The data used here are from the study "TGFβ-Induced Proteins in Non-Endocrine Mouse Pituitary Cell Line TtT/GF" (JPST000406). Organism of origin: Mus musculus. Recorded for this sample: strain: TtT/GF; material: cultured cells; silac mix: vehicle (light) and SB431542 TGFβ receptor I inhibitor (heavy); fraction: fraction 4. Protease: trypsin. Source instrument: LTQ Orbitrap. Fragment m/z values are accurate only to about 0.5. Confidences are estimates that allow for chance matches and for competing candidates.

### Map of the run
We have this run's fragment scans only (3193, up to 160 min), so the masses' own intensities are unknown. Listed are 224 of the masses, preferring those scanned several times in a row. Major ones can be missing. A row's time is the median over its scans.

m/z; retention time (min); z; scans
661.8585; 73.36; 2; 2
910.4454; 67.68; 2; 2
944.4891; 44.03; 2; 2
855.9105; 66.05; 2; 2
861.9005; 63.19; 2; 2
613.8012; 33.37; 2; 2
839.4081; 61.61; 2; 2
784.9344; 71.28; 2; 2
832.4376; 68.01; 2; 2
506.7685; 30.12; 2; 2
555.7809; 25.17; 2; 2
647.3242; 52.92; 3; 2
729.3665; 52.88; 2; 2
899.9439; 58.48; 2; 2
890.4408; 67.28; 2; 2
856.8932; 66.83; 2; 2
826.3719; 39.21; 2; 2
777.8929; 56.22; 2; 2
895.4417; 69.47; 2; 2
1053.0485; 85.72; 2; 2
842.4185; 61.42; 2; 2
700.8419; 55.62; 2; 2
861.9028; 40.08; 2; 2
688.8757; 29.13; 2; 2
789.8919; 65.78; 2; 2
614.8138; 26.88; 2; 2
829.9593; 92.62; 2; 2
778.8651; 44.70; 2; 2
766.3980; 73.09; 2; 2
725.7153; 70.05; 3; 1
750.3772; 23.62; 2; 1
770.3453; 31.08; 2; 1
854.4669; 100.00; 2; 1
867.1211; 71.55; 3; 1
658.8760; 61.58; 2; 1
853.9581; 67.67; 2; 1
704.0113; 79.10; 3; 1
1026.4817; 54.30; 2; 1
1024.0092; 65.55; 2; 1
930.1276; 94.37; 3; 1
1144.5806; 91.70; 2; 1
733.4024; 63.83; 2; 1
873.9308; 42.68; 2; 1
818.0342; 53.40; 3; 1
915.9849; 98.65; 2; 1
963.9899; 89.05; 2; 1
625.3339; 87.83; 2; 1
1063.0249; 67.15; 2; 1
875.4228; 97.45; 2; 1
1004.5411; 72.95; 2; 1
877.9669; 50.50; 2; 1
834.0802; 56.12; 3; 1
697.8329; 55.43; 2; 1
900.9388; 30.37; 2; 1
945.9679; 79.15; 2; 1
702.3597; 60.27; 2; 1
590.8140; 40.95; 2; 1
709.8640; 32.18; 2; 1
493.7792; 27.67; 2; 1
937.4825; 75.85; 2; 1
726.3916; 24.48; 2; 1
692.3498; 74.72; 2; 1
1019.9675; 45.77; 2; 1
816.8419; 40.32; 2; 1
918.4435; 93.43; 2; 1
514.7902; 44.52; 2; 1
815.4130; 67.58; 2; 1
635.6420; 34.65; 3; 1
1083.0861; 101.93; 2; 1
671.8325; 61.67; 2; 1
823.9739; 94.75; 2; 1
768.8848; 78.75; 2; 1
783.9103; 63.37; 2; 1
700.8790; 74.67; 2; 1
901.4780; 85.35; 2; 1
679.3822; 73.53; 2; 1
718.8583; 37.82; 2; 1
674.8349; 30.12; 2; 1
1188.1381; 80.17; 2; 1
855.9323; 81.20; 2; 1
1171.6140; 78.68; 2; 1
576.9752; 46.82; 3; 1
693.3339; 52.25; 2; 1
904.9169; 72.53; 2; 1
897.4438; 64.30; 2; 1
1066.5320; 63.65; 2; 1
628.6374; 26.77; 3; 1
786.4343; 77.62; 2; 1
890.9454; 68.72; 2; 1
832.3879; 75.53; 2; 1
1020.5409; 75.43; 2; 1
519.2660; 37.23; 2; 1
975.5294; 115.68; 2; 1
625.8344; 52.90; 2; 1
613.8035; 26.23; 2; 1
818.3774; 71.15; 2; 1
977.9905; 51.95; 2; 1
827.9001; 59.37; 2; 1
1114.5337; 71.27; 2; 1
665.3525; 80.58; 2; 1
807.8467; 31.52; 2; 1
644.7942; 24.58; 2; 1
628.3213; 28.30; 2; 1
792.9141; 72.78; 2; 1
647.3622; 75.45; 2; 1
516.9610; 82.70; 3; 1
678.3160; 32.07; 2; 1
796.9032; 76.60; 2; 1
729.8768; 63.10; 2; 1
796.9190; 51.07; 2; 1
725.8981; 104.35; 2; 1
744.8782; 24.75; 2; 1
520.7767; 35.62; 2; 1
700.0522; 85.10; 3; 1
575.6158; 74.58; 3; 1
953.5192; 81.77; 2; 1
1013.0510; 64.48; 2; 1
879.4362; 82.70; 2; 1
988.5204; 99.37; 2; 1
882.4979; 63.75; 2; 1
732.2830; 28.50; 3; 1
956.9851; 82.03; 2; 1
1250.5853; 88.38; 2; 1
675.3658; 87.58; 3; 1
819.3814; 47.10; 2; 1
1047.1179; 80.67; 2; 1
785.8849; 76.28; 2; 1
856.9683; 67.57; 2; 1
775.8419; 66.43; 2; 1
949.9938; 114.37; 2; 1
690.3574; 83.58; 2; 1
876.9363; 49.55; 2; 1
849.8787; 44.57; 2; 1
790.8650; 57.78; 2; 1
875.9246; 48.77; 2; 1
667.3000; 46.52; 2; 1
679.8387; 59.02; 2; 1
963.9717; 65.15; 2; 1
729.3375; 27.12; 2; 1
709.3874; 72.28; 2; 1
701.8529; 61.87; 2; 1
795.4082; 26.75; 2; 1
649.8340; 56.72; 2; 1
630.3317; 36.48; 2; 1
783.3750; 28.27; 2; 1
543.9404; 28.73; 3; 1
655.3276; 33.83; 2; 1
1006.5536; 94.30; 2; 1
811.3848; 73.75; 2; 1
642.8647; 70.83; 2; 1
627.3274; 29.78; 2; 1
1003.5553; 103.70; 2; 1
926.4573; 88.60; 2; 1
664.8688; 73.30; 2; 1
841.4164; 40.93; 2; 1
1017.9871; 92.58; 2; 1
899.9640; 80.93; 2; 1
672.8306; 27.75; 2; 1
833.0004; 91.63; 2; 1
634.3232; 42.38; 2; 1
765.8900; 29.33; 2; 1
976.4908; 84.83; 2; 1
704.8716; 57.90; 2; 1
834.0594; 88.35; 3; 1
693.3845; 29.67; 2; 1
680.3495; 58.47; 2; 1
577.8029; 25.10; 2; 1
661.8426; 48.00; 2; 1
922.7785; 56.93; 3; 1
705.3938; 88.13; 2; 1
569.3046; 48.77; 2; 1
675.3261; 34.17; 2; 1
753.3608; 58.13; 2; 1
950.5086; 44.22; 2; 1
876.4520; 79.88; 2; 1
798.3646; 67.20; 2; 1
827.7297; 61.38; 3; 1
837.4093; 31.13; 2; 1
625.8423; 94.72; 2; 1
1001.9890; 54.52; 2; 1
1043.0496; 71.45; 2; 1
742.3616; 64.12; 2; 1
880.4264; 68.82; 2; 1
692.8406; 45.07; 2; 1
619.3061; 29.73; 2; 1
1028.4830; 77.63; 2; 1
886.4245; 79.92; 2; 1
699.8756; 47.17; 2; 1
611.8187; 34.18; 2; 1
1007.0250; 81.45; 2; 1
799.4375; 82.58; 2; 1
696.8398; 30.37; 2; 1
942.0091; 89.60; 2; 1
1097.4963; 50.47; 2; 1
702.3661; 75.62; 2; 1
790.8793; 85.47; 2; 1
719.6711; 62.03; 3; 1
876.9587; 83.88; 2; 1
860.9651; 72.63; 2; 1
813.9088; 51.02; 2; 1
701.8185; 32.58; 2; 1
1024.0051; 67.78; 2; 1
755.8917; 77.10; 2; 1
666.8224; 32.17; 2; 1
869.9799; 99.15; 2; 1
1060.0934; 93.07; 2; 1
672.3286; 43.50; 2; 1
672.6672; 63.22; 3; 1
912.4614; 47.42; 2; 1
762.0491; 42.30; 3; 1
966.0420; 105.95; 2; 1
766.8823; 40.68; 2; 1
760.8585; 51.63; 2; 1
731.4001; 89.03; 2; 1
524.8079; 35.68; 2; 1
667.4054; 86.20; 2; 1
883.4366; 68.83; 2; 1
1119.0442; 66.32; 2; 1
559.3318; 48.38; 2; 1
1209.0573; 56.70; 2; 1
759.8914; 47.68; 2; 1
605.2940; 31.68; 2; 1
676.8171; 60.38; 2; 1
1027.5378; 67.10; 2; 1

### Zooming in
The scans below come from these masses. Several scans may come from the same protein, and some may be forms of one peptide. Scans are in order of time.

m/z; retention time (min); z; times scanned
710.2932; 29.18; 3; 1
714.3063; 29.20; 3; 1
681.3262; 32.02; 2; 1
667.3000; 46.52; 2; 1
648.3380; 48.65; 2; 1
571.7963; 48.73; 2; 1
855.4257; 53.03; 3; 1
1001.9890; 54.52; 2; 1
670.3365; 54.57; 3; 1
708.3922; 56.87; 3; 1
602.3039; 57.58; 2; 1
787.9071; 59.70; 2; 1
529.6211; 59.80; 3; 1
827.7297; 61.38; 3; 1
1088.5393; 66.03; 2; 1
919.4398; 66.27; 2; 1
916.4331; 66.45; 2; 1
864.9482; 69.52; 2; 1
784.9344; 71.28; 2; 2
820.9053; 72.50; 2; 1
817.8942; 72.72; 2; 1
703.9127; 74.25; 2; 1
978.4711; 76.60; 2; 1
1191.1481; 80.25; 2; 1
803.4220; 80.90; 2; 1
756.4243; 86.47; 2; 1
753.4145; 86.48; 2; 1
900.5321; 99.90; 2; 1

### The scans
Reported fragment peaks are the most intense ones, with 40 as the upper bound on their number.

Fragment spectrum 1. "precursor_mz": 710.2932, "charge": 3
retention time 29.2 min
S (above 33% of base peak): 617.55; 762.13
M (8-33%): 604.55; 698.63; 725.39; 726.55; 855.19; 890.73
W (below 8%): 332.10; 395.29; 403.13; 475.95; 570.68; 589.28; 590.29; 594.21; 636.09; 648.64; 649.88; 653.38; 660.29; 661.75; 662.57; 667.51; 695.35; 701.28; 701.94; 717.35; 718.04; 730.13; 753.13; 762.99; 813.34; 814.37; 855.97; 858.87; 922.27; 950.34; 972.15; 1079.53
Suggested sequence: EGYAWAEDKEHC(+57.02)EEYGR [0.99]
From: RNA-splicing ligase RtcB homolog (Rtcb, Q99LF4)
Peak assignments: b3-H2O 332.10, y3 395.29, y7^2 475.95, b5-H2O 589.28, y9^2 604.55, y5 653.38, b6-H2O 660.29, y12^2 762.13, y6 813.34, y6 isotope 814.37, y13^2 855.19, y14^2 890.73, y7 950.34, y15^2 972.15, y8 1079.53

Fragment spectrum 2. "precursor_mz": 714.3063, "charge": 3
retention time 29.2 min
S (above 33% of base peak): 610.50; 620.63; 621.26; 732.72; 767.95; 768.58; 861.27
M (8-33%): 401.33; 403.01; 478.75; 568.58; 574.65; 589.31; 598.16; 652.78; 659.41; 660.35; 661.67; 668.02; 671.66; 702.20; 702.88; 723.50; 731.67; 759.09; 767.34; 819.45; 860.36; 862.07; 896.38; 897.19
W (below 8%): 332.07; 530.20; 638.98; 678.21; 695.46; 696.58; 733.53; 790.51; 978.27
Relative to scan 1, the neutral mass is about 12.04 Da heavier. Moved by the same mass, divided by the ion's charge: scan 1's y9^2 to 610.50, y12^2 to 767.95, y13^2 to 861.27, y14^2 to 896.38, y15^2 to 978.27.
Suggested sequence: EGYAWAEDK(+6.02)EHC(+57.02)EEYGR(+6.02) [0.99]
From: RNA-splicing ligase RtcB homolog (Rtcb, Q99LF4)
Peak assignments: b3-H2O 332.07, y3 401.33, y7^2 478.75, y4 530.20, y13^3 574.65, b5-H2O 589.31, y14^3 598.16, y9^2 610.50, b11-H2O^2 or y15^3 652.78, y5 659.41, b11^2 661.67, y10^2 668.02, y16^3 671.66, b6 678.21, y11-H2O^2 723.50, y11^2 732.72, y12-H2O^2 759.09, y12^2 767.95, y6 819.45, y13^2 861.27, y14^2 896.38, y15^2 978.27

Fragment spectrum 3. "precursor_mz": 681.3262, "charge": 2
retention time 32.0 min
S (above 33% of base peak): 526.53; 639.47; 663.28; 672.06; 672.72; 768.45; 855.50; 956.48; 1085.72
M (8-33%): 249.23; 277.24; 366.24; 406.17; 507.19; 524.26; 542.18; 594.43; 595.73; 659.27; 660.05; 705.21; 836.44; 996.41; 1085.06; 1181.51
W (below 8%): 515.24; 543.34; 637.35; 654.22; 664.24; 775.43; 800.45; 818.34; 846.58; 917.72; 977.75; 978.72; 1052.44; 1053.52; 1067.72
Suggested sequence: YIETSELC(+57.02)GGAR(+6.02) [0.99]
From: Dynamin-1-like protein (Dnm1l, Q8K1M6)
Peak assignments: a2 249.23, b2 277.24, y4 366.24, b3 406.17, b4 507.19, y5 526.53, b5 594.43, y6 639.47, parent-H2O^2 672.72, b6-H2O 705.21, y7 768.45, b7-H2O 818.34, b7 836.44, y8 855.50, y9 956.48, b8 996.41, b9 1053.52, y10-H2O 1067.72, y10 1085.72, b11 1181.51

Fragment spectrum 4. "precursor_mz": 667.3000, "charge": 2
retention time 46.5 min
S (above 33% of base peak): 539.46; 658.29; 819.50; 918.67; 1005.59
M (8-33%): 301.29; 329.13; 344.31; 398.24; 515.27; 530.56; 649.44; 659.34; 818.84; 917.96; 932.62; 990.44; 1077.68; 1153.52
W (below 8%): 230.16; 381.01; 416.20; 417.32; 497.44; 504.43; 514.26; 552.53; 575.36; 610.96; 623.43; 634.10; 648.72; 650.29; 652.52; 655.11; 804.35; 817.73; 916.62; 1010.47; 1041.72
Suggested sequence: GGDVSVC(+57.02)EWYR(+6.02) [0.99]
From: Cytochrome c oxidase subunit 6B1 (Cox6b1, P56391)
Peak assignments: b3 230.16, a4 301.29, b4 329.13, y2 344.31, b5-H2O 398.24, b5 416.20, b6-H2O 497.44, b6 515.27, y3 530.56, parent-H2O^2 658.29, b8 804.35, y5 819.50, y6 918.67, b9 990.44, y7 1005.59, b10 1153.52

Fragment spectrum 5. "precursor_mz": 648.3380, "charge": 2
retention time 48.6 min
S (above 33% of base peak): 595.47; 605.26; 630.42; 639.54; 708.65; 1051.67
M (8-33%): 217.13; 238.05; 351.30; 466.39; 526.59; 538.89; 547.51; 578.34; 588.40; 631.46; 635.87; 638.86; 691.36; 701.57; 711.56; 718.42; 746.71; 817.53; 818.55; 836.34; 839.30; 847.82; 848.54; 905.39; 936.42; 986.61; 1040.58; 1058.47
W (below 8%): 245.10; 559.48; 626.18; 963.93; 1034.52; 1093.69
Suggested sequence: MISQQLEDLGR(+6.02) [0.99]
From: Utrophin (Utrn, E9Q6R7)
Peak assignments: a2 217.13, y2 238.05, b2 245.10, y3 351.30, y4 466.39, y9^2 526.59, y5-NH3 578.34, b5 588.40, y5 595.47, parent-H2O^2 639.54, b6 701.57, y6 708.65, y7 836.34, y9-NH3 1034.52, b9-H2O 1040.58, y9 1051.67, b9 1058.47

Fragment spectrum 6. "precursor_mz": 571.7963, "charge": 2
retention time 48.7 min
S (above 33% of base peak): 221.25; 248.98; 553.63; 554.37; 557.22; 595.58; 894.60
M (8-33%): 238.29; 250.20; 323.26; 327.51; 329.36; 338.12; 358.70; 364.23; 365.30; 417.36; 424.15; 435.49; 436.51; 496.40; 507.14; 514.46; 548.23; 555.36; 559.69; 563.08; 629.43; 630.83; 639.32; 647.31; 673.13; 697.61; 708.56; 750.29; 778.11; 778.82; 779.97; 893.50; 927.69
Suggested sequence: TFDAIVMDPK(+6.02) [0.99]
From: Protein disulfide-isomerase A4 (Pdia4, P08003)
Peak assignments: a2 221.25, b2 248.98, b3 364.23, y3 365.30, b4-H2O 417.36, b4 435.49, y4 496.40, b5 548.23, parent-H2O^2 563.08, y5 595.58, b6-H2O 629.43, b6 647.31, y6 708.56, b8 893.50, y8 894.60

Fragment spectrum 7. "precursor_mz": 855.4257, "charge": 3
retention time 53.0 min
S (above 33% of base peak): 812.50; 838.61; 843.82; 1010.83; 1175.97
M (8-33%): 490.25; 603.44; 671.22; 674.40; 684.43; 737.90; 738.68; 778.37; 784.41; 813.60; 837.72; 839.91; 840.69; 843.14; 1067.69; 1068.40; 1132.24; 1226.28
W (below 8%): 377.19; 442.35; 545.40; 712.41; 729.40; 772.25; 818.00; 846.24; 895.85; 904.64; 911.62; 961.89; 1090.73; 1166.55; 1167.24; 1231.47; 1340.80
Suggested sequence: ITSENPDEGFK(+6.02)PSSGTVQELNFR(+6.02) [0.99]
From: Acetyl-CoA carboxylase 1 (Acaca, Q5SWU9) (or a close relative)
Peak assignments: y3 442.35, b5 545.40, y16^3 603.44, y12^2 671.22, y18^3 674.40, y5 684.43, y13^2 737.90, y21^3 784.41, y6 812.50, y6 isotope 813.60, y22^3 818.00, y15^2 839.91, y16^2 904.64, y7 911.62, y17^2 961.89, y18^2 1010.83, y19^2 1067.69, y20^2 1132.24, y21-H2O^2 1166.55, y21^2 1175.97, y22^2 1226.28, y12 1340.80

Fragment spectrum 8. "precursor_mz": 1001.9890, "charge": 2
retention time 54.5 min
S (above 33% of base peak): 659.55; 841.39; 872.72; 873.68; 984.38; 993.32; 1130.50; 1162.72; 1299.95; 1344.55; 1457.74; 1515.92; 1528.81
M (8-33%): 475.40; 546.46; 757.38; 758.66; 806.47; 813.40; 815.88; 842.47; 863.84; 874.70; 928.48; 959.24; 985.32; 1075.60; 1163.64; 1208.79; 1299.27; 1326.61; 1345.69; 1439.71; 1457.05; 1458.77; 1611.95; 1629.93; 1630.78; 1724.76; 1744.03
Suggested sequence: VC(+57.02)IDSEHSSDTLLATLNK [0.99]
From: Copper transport protein ATOX1 (Atox1, O08997)
Peak assignments: y4 475.40, y5 546.46, y6 659.55, y14^2 758.66, a7 813.40, b7 841.39, b7 isotope 842.47, y16^2 872.72, y8 873.68, y8 isotope 874.70, b8 928.48, parent-H2O^2 993.32, y10 1075.60, b10 1130.50, y11 1162.72, y11 isotope 1163.64, y12 1299.95, b12-H2O 1326.61, b12 1344.55, b12 isotope 1345.69, b13-H2O 1439.71, b13 1457.74, b13 isotope 1458.77, y14 1515.92, b14 1528.81, b15-H2O 1611.95, b15 1629.93, b16-H2O 1724.76, y16 1744.03

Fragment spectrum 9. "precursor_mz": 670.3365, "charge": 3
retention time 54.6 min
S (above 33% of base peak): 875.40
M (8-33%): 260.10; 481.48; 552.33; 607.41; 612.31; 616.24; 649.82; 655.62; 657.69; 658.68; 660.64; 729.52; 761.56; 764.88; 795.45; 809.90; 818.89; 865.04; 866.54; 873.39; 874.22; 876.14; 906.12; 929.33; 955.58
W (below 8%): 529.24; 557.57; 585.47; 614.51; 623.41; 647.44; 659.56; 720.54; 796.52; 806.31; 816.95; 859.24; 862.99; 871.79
Relative to scan 8, the neutral mass is about 6.02 Da heavier. Moved by the same mass, divided by the ion's charge: that scan's y4 to 481.48, y5 to 552.33, y16^2 to 875.40.
Suggested sequence: VC(+57.02)IDSEHSSDTLLATLNK(+6.02) [0.99]
From: Copper transport protein ATOX1 (Atox1, O08997)
Peak assignments: b2 260.10, y4 481.48, y5 552.33, b11-H2O^2 607.41, b11^2 616.24, y6-H2O 647.44, b13-H2O^2 720.54, b13^2 729.52, y14^2 or y7-NH3 761.56, b14^2 764.88, b15-H2O^2 806.31, y15-H2O^2 809.90, y15^2 818.89, b16-H2O^2 862.99, y16-H2O^2 866.54, b16^2 871.79, y16^2 875.40, b17^2 929.33, y17^2 955.58

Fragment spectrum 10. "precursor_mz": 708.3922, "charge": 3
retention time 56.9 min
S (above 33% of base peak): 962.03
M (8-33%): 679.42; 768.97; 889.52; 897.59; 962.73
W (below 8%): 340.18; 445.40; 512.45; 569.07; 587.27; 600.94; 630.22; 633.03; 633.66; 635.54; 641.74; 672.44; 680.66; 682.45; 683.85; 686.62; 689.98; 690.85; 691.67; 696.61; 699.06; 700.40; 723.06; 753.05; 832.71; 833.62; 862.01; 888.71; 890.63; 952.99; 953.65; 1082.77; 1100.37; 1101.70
Suggested sequence: SIEEQLGTEIK(+6.02)PIPSNIDK(+6.02) [0.99]
From: Probable ATP-dependent RNA helicase DDX6 (Ddx6, P54823)
Peak assignments: y8^2 445.40, b5 587.27, y11^2 633.66, y6 679.42, y12^2 683.85, b6 700.40, y14^2 768.97, y8 889.52, y8 isotope 890.63, y16^2 897.59, y17^2 962.03, b10 1100.37

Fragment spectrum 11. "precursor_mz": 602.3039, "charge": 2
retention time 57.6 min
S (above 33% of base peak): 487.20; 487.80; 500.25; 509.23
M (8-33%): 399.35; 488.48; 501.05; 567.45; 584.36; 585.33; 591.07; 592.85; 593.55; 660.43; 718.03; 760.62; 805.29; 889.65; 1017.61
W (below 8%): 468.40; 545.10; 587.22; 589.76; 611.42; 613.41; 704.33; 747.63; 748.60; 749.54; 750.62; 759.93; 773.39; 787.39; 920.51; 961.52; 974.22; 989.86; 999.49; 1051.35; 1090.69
Suggested sequence: SVQEFLTDMK(+6.02) [0.99]
From: Tyrosine-protein kinase BAZ1B (Baz1b, Q9Z277)
Peak assignments: y3 399.35, y4 500.25, y4 isotope 501.05, y8^2 509.23, parent-H2O^2 593.55, y5 613.41, b6 704.33, y6 760.62, b7-H2O 787.39, b7 805.29, y7 889.65, b8 920.51, y8-H2O 999.49, y8 1017.61, b9 1051.35

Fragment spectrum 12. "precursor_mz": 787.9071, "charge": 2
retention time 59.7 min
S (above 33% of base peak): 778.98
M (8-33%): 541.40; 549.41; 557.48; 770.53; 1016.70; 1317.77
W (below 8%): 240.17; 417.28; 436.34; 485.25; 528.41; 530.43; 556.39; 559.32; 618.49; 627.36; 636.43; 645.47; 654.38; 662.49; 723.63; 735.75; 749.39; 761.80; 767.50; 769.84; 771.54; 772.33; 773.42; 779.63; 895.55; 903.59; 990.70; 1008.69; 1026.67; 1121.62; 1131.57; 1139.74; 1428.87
Suggested sequence: EKGEDLIQILC(+57.02)EK [0.99]
From: Hematopoietic progenitor cell antigen CD34 (Cd34, Q64314)
Peak assignments: y3 436.34, b5-H2O 541.40, y4 549.41, y9-H2O^2 557.48, b5 559.32, y5-NH3 645.47, b6-H2O 654.38, y5 662.49, y12^2 723.63, b7-H2O 767.50, y6-NH3 773.42, parent-H2O^2 778.98, b8-H2O 895.55, y7 903.59, b9-H2O 1008.69, y8 1016.70, b9 1026.67, b10-H2O 1121.62, y9 1131.57, b10 1139.74, y11 1317.77

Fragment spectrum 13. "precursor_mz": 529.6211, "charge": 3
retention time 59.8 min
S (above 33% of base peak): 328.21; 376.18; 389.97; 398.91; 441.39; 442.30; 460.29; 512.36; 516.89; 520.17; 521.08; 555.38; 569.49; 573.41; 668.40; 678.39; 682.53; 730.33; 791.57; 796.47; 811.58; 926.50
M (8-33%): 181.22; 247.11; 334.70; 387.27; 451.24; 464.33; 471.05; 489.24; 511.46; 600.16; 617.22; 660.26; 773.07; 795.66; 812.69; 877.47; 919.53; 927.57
Suggested sequence: EK(+6.02)GEDLIQILC(+57.02)EK(+6.02) [0.99]
From: Hematopoietic progenitor cell antigen CD34 (Cd34, Q64314)
Peak assignments: y5^2 334.70, b7-H2O^2 387.27, y6^2 398.91, y3 442.30, b8-H2O^2 451.24, b8^2 460.29, b9^2 516.89, y4 555.38, y9^2 569.49, b10^2 573.41, y5 668.40, b6 678.39, b7 791.57, y6 796.47, b8 919.53

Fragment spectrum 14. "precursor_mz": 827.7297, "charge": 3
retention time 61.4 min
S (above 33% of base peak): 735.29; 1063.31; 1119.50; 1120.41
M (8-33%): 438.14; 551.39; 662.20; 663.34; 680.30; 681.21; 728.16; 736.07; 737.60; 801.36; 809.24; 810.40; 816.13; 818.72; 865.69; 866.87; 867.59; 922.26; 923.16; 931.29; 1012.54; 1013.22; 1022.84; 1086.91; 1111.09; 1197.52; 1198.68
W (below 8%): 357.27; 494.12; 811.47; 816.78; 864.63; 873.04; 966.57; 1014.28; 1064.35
Suggested sequence: NELTYQMEQDHNLQSVLQER(+6.02) [0.99]
From: ATP-dependent RNA helicase A (Dhx9, O70133)
Peak assignments: b3 357.27, y3 438.14, y4 551.39, y12-H2O^2 728.16, y6 737.60, y13^2 801.36, b13^2 809.24, y7 865.69, b14^2 873.04, y15-H2O^2 922.26, y15^2 931.29, y16^2 1012.54, b17^2 1022.84, y17^2 1063.31, b18^2 1086.91, y18^2 1119.50

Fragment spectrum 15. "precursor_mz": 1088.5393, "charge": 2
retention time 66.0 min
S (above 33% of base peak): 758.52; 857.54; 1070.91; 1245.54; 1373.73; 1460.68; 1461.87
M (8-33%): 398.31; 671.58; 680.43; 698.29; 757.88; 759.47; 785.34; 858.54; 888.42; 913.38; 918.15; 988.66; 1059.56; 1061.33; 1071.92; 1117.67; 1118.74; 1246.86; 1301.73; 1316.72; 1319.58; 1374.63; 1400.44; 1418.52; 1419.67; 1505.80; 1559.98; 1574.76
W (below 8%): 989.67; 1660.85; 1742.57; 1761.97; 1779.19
Suggested sequence: ELVSSTVSGAQEMVSSSVSSAK(+6.02) [0.99]
From: Perilipin-3 (Plin3, Q9DBG5)
Peak assignments: y4 398.31, y7 671.58, b7-H2O 698.29, y8 758.52, y8 isotope 759.47, b8-H2O 785.34, y9 857.54, y9 isotope 858.54, b10-H2O 913.38, y19^2 918.15, y10 988.66, y10 isotope 989.67, b11 1059.56, y11 1117.67, y11 isotope 1118.74, y12 1245.54, b13-H2O 1301.73, y13 1316.72, b13 1319.58, y14 1373.73, y14 isotope 1374.63, b14 1418.52, b14 isotope 1419.67, y15 1460.68, y15 isotope 1461.87, b15 1505.80, y16 1559.98, b16-H2O 1574.76, y17 1660.85, b18-NH3 1761.97, b18 1779.19

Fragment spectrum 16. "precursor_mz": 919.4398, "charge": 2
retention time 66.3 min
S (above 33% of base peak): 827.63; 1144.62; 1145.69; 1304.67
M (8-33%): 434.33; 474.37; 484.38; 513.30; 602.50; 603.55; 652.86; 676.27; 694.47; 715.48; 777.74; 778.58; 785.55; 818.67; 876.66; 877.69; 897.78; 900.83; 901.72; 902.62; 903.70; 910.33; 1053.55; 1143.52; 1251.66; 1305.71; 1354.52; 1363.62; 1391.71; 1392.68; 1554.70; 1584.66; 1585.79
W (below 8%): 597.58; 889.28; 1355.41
Suggested sequence: IAVYSC(+57.02)PFDGMITETK(+6.02) [0.99]
From: T-complex protein 1 subunit theta (Cct8, P42932)
Peak assignments: y4 484.38, y5 597.58, y11^2 652.86, b6-H2O 676.27, b6 694.47, y7 785.55, y14-H2O^2 818.67, y14^2 827.63, b9 1053.55, y10 1144.62, y10 isotope 1145.69, y11 1304.67, y11 isotope 1305.71, b12 1354.52, b12 isotope 1355.41, y12 1391.71, y12 isotope 1392.68, y13 1554.70, b14 1584.66, b14 isotope 1585.79

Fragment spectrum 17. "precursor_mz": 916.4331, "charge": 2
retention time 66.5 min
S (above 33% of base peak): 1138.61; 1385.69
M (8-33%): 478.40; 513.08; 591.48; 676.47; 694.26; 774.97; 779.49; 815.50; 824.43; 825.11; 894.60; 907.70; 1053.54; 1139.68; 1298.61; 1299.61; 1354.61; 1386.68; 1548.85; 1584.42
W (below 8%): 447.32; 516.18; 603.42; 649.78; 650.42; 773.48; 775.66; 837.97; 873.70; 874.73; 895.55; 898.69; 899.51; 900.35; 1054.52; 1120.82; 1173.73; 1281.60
Relative to scan 16, the neutral mass is about 6.01 Da lighter. Recurring here: scan 16's b6, b9 and b12. Shifted by that mass: that scan's y4 to 478.40, y5 to 591.48, y7 to 779.49, y10 to 1138.61, y11 to 1298.61.
Suggested sequence: IAVYSC(+57.02)PFDGMITETK [0.99]
From: T-complex protein 1 subunit theta (Cct8, P42932)
Peak assignments: b4 447.32, y4 478.40, b5-H2O 516.18, y5 591.48, y11^2 649.78, b6-H2O 676.47, b6 694.26, b7-H2O 773.48, y13^2 774.97, y7 779.49, y14-H2O^2 815.50, y14^2 824.43, y8 894.60, parent-H2O^2 907.70, b9 1053.54, b9 isotope 1054.52, y10 1138.61, y10 isotope 1139.68, y11-NH3 1281.60, y11 1298.61, y11 isotope 1299.61, b12 1354.61, y12 1385.69, y12 isotope 1386.68, y13 1548.85

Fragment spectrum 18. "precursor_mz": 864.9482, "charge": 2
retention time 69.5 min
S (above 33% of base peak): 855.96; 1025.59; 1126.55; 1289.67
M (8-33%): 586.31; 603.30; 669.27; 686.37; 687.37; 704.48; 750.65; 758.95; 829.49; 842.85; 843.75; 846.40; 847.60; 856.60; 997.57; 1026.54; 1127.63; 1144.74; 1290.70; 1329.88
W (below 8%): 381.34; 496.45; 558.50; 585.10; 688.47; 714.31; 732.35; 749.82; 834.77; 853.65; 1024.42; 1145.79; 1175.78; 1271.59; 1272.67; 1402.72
Suggested sequence: VLNLYTPVNEFEER(+6.02) [0.99]
From: Unconventional myosin-Va (Myo5a, Q99104)
Peak assignments: y4 586.31, b5 603.30, b6-H2O 686.37, b6-NH3 687.37, b6-NH3 isotope 688.47, b6 704.48, y12-H2O^2 749.82, y12^2 758.95, y6 829.49, parent-H2O^2 855.96, b9-NH3 997.57, y8 1025.59, y8 isotope 1026.54, y9 1126.55, y9 isotope 1127.63, y10-H2O 1271.59, y10 1289.67

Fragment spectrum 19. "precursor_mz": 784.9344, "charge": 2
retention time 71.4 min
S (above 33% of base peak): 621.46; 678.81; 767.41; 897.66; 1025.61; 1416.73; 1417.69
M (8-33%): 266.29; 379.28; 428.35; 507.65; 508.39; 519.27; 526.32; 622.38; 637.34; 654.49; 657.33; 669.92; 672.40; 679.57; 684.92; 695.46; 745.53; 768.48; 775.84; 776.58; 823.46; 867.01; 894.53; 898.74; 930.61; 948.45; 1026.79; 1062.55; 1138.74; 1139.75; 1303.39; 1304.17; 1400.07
Suggested sequence: TEEALQLYNQIIK(+6.02) [0.99]
From: Signal recognition particle subunit SRP72 (Srp72, F8VQC1)
Peak assignments: y2 266.29, y3 379.28, b5-H2O 526.32, y5 621.46, y5 isotope 622.38, y11^2 669.92, b6 672.40, b7-H2O 767.41, b7-H2O isotope 768.48, parent-H2O^2 775.84, y7 897.66, y7 isotope 898.74, b8 948.45, y8 1025.61, y8 isotope 1026.79, b9 1062.55, y9 1138.74, y9 isotope 1139.75, b12 1416.73, b12 isotope 1417.69

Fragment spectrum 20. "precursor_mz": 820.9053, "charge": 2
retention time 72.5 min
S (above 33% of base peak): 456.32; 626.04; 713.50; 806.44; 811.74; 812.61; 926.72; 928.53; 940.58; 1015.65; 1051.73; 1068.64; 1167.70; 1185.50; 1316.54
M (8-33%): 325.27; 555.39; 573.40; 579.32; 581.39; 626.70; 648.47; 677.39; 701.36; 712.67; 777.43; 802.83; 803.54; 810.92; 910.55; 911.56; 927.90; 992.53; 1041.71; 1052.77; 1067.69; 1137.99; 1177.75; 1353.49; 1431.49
Suggested sequence: ASEWVQQVSGLMDGK(+6.02) [0.99]
From: Alanine--tRNA ligase, cytoplasmic (Aars1, Q8BGQ7)
Peak assignments: y3 325.27, y4 456.32, b5-H2O 555.39, b5 573.40, y6 626.70, y12^2 677.39, b6 701.36, y7 713.50, parent-H2O^2 811.74, b8-H2O 910.55, b8 928.53, y9 940.58, b9 1015.65, y10 1068.64, y11 1167.70, b11 1185.50, b12 1316.54

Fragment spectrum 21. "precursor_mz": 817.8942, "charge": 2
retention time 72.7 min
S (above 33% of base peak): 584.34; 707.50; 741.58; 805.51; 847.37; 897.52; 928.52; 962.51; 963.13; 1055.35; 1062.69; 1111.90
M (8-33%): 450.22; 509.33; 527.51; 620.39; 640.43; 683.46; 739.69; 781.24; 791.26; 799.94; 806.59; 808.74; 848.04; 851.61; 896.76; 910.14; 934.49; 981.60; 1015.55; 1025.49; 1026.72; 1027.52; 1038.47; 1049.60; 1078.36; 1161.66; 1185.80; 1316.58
Compared with scan 20, the neutral mass is about 6.02 Da lighter. Shared peaks include scan 20's b8, b9, b11 and b12. Shifted by that mass: scan 20's y4 to 450.22, y6 to 620.39, y7 to 707.50, y9 to 934.49, y10 to 1062.69.
Suggested sequence: ASEWVQQVSGLMDGK [0.99]
From: Alanine--tRNA ligase, cytoplasmic (Aars1, Q8BGQ7)
Peak assignments: y4 450.22, y6 620.39, b6-H2O 683.46, y7 707.50, b8 928.52, y9 934.49, b9 1015.55, y10 1062.69, y11 1161.66, b11 1185.80, b12 1316.58

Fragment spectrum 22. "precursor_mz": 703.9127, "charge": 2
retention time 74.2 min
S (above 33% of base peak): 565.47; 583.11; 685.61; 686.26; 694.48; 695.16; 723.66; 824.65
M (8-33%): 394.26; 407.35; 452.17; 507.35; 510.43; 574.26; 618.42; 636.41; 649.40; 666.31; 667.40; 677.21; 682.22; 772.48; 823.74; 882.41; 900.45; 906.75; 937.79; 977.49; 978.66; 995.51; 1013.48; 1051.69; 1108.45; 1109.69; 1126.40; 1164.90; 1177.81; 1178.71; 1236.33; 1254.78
Suggested sequence: EILNLTSELLQK(+6.02) [0.99]
From: Actin-histidine N-methyltransferase (Setd3, Q91WC0)
Peak assignments: y3 394.26, b4-H2O 452.17, y4 507.35, b5-H2O 565.47, y10^2 583.11, y5-H2O 618.42, y5 636.41, b6-H2O 666.31, parent-H2O^2 694.48, y6 723.66, y7 824.65, b8-H2O 882.41, b8 900.45, y8 937.79, b9-H2O 995.51, b9 1013.48, y9 1051.69, y10 1164.90, b11 1254.78

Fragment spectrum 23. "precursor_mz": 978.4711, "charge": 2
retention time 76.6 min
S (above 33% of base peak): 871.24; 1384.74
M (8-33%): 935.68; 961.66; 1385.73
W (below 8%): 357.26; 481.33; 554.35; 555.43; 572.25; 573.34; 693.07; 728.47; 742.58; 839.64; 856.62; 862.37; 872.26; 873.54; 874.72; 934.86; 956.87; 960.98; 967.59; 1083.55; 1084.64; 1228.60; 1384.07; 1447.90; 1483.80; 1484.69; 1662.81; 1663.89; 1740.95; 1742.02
Suggested sequence: SQPC(+57.02)VPGFVQQGFDDLR(+6.02) [0.99]
From: Utrophin (Utrn, E9Q6R7)
Peak assignments: b5 572.25, b5 isotope 573.34, y6 728.47, y15^2 871.24, b8 873.54, b11 1228.60, y12 1384.74, y12 isotope 1385.73, y13 1483.80, y13 isotope 1484.69, b15 1662.81, b15 isotope 1663.89

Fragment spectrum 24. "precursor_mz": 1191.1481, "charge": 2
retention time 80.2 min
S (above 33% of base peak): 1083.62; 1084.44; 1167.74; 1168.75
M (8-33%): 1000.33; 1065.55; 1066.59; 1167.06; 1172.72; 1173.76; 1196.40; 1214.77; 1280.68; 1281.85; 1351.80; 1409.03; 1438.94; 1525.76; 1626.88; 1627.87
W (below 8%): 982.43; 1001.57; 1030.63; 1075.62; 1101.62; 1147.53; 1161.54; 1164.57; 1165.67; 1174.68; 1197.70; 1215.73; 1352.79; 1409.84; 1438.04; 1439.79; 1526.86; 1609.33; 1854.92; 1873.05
Suggested sequence: TIPVSSGITSSALPADYLVEINK(+6.02) [0.90]
From: Utrophin (Utrn, E9Q6R7)
Peak assignments: y8-NH3 982.43, b11 1030.63, b12-H2O 1083.62, y21^2 1084.44, b12 1101.62, y10 1167.74, y10 isotope 1168.75, b13-NH3 1197.70, b13 1214.77, b13 isotope 1215.73, y11 1280.68, y11 isotope 1281.85, y12 1351.80, y12 isotope 1352.79, y13 1438.94, y13 isotope 1439.79, y14 1525.76, y14 isotope 1526.86, y15 1626.88, y15 isotope 1627.87, b19-H2O 1854.92, b19 1873.05

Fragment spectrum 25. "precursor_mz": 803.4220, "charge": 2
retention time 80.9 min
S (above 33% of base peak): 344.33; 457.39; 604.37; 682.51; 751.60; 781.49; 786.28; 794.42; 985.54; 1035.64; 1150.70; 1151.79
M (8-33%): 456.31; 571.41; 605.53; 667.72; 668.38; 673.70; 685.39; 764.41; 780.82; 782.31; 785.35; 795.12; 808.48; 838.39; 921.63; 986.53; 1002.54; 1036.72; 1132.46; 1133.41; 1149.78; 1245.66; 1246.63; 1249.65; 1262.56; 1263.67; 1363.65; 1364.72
Suggested sequence: IENVDNLGFFIYR(+6.02) [0.99]
From: Integral membrane protein 2B (Itm2b, O89051)
Peak assignments: y2 344.33, b4 456.31, y3 457.39, b5 571.41, y4 604.37, y4 isotope 605.53, b6-NH3 668.38, y11^2 682.51, b6 685.39, y5 751.60, b7-NH3 781.49, b7-NH3 isotope 782.31, parent-H2O^2 794.42, y6 808.48, b8-NH3 838.39, y7 921.63, b9-NH3 985.54, b9-NH3 isotope 986.53, b9 1002.54, y8 1035.64, y8 isotope 1036.72, b10 1149.78, y9 1150.70, y9 isotope 1151.79, b11-NH3 1245.66, b11-NH3 isotope 1246.63, y10 1249.65, b11 1262.56, b11 isotope 1263.67, y11 1363.65, y11 isotope 1364.72

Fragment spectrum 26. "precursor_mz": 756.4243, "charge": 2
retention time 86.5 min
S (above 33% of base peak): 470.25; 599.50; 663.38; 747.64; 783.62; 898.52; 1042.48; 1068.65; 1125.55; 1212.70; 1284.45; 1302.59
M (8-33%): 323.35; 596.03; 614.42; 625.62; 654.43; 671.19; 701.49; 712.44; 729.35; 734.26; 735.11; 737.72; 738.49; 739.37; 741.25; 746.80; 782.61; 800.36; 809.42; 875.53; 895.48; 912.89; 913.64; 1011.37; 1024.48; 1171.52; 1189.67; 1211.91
Suggested sequence: SVISGGLDALEFIGK(+6.02) [0.99]
From: Protein FAM114A2 (Fam114a2, Q8VE88)
Peak assignments: y3 323.35, y4 470.25, y5 599.50, b7 614.42, y13-H2O^2 654.43, y13^2 663.38, y6 712.44, b8 729.35, parent-H2O^2 747.64, y7 783.62, b9 800.36, b10-H2O 895.48, y8 898.52, b10 913.64, y9 1011.37, b11-H2O 1024.48, b11 1042.48, y10 1068.65, y11 1125.55, b12-H2O 1171.52, b12 1189.67, y12 1212.70, b13 1302.59

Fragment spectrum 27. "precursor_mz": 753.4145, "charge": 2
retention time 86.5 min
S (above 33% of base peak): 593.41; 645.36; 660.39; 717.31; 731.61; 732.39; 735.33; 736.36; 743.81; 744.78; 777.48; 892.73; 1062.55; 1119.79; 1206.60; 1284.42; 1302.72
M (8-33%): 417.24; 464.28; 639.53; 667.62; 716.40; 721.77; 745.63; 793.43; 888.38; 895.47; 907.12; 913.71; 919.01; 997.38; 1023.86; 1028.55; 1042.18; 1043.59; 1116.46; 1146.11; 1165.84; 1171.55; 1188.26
Relative to scan 26, this peptide measures about 6.02 Da lighter. Shared peaks include that scan's b10 and b13. Moved by the same mass: scan 26's y4 to 464.28, y5 to 593.41, y7 to 777.48, y8 to 892.73, y10 to 1062.55.
Suggested sequence: SVISGGLDALEFIGK [0.99]
From: Protein FAM114A2 (Fam114a2, Q8VE88)
Peak assignments: y4 464.28, y5 593.41, y13^2 660.39, parent-H2O^2 744.78, y7 777.48, y8 892.73, b10-H2O 895.47, b10 913.71, y10 1062.55, y11 1119.79, b12-H2O 1171.55, y12 1206.60, b13 1302.72

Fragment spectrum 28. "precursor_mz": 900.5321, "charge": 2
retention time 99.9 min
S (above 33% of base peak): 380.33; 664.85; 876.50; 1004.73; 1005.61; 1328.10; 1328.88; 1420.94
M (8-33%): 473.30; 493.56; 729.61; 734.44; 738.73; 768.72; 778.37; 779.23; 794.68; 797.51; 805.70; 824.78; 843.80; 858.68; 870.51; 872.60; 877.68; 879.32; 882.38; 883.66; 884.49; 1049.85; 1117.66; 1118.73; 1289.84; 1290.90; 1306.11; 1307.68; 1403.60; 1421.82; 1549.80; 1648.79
Suggested sequence: ETLEPLIQAAQLLQVK(+6.02) [0.99]
From: Unconventional myosin-Va (Myo5a, Q99104)
Peak assignments: y3 380.33, b4 473.30, y4 493.56, y12^2 664.85, y6 734.44, a7 768.72, b7-H2O 778.37, y7 805.70, y8 876.50, y8 isotope 877.68, y9 1004.73, y9 isotope 1005.61, y10 1117.66, y10 isotope 1118.73, b12-H2O 1289.84, b12-NH3 1290.90, b12 1307.68, y12 1328.10, b13 1420.94, b13 isotope 1421.82

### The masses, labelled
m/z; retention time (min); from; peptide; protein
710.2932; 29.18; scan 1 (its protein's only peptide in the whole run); EGYAWAEDKEHC(+57.02)EEYGR; Rtcb (rests on one peptide)
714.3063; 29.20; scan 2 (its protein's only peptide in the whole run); EGYAWAEDK(+6.02)EHC(+57.02)EEYGR(+6.02); Rtcb (rests on one peptide)
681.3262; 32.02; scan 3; YIETSELC(+57.02)GGAR(+6.02); Dnm1l
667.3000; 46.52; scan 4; GGDVSVC(+57.02)EWYR(+6.02); Cox6b1
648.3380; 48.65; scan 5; MISQQLEDLGR(+6.02); Utrn
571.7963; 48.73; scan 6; TFDAIVMDPK(+6.02); Pdia4
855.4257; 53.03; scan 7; ITSENPDEGFK(+6.02)PSSGTVQELNFR(+6.02); Acaca (or a close relative)
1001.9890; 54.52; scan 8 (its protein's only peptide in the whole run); VC(+57.02)IDSEHSSDTLLATLNK; Atox1 (rests on one peptide)
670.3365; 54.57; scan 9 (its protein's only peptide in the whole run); VC(+57.02)IDSEHSSDTLLATLNK(+6.02); Atox1 (rests on one peptide)
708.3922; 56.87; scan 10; SIEEQLGTEIK(+6.02)PIPSNIDK(+6.02); Ddx6
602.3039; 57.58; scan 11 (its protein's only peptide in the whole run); SVQEFLTDMK(+6.02); Baz1b (rests on one peptide)
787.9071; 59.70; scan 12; EKGEDLIQILC(+57.02)EK; Cd34
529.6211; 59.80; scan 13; EK(+6.02)GEDLIQILC(+57.02)EK(+6.02); Cd34
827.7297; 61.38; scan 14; NELTYQMEQDHNLQSVLQER(+6.02); Dhx9
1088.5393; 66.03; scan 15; ELVSSTVSGAQEMVSSSVSSAK(+6.02); Plin3
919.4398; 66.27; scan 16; IAVYSC(+57.02)PFDGMITETK(+6.02); Cct8
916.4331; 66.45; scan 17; IAVYSC(+57.02)PFDGMITETK; Cct8
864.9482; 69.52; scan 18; VLNLYTPVNEFEER(+6.02); Myo5a
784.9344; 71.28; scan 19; TEEALQLYNQIIK(+6.02); Srp72
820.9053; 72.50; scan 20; ASEWVQQVSGLMDGK(+6.02); Aars1
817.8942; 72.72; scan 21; ASEWVQQVSGLMDGK; Aars1
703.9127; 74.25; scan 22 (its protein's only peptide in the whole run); EILNLTSELLQK(+6.02); Setd3 (rests on one peptide)
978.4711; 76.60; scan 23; SQPC(+57.02)VPGFVQQGFDDLR(+6.02); Utrn
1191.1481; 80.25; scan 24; TIPVSSGITSSALPADYLVEINK(+6.02); Utrn
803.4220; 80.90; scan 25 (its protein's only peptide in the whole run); IENVDNLGFFIYR(+6.02); Itm2b (rests on one peptide)
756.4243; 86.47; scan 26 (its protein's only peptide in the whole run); SVISGGLDALEFIGK(+6.02); Fam114a2 (rests on one peptide)
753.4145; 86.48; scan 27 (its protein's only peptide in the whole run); SVISGGLDALEFIGK; Fam114a2 (rests on one peptide)
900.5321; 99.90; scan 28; ETLEPLIQAAQLLQVK(+6.02); Myo5a

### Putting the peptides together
- Scans 5, 23 and 24: 3 peptides of Utrophin (Utrn, E9Q6R7). These scans cover residues 782-792, 867-883 and 1856-1878 of its 3430 residues.
- Scans 18 and 28: 2 peptides of Unconventional myosin-Va (Myo5a, Q99104). These scans cover residues 1740-1755 and 1780-1793 of its 1853 residues.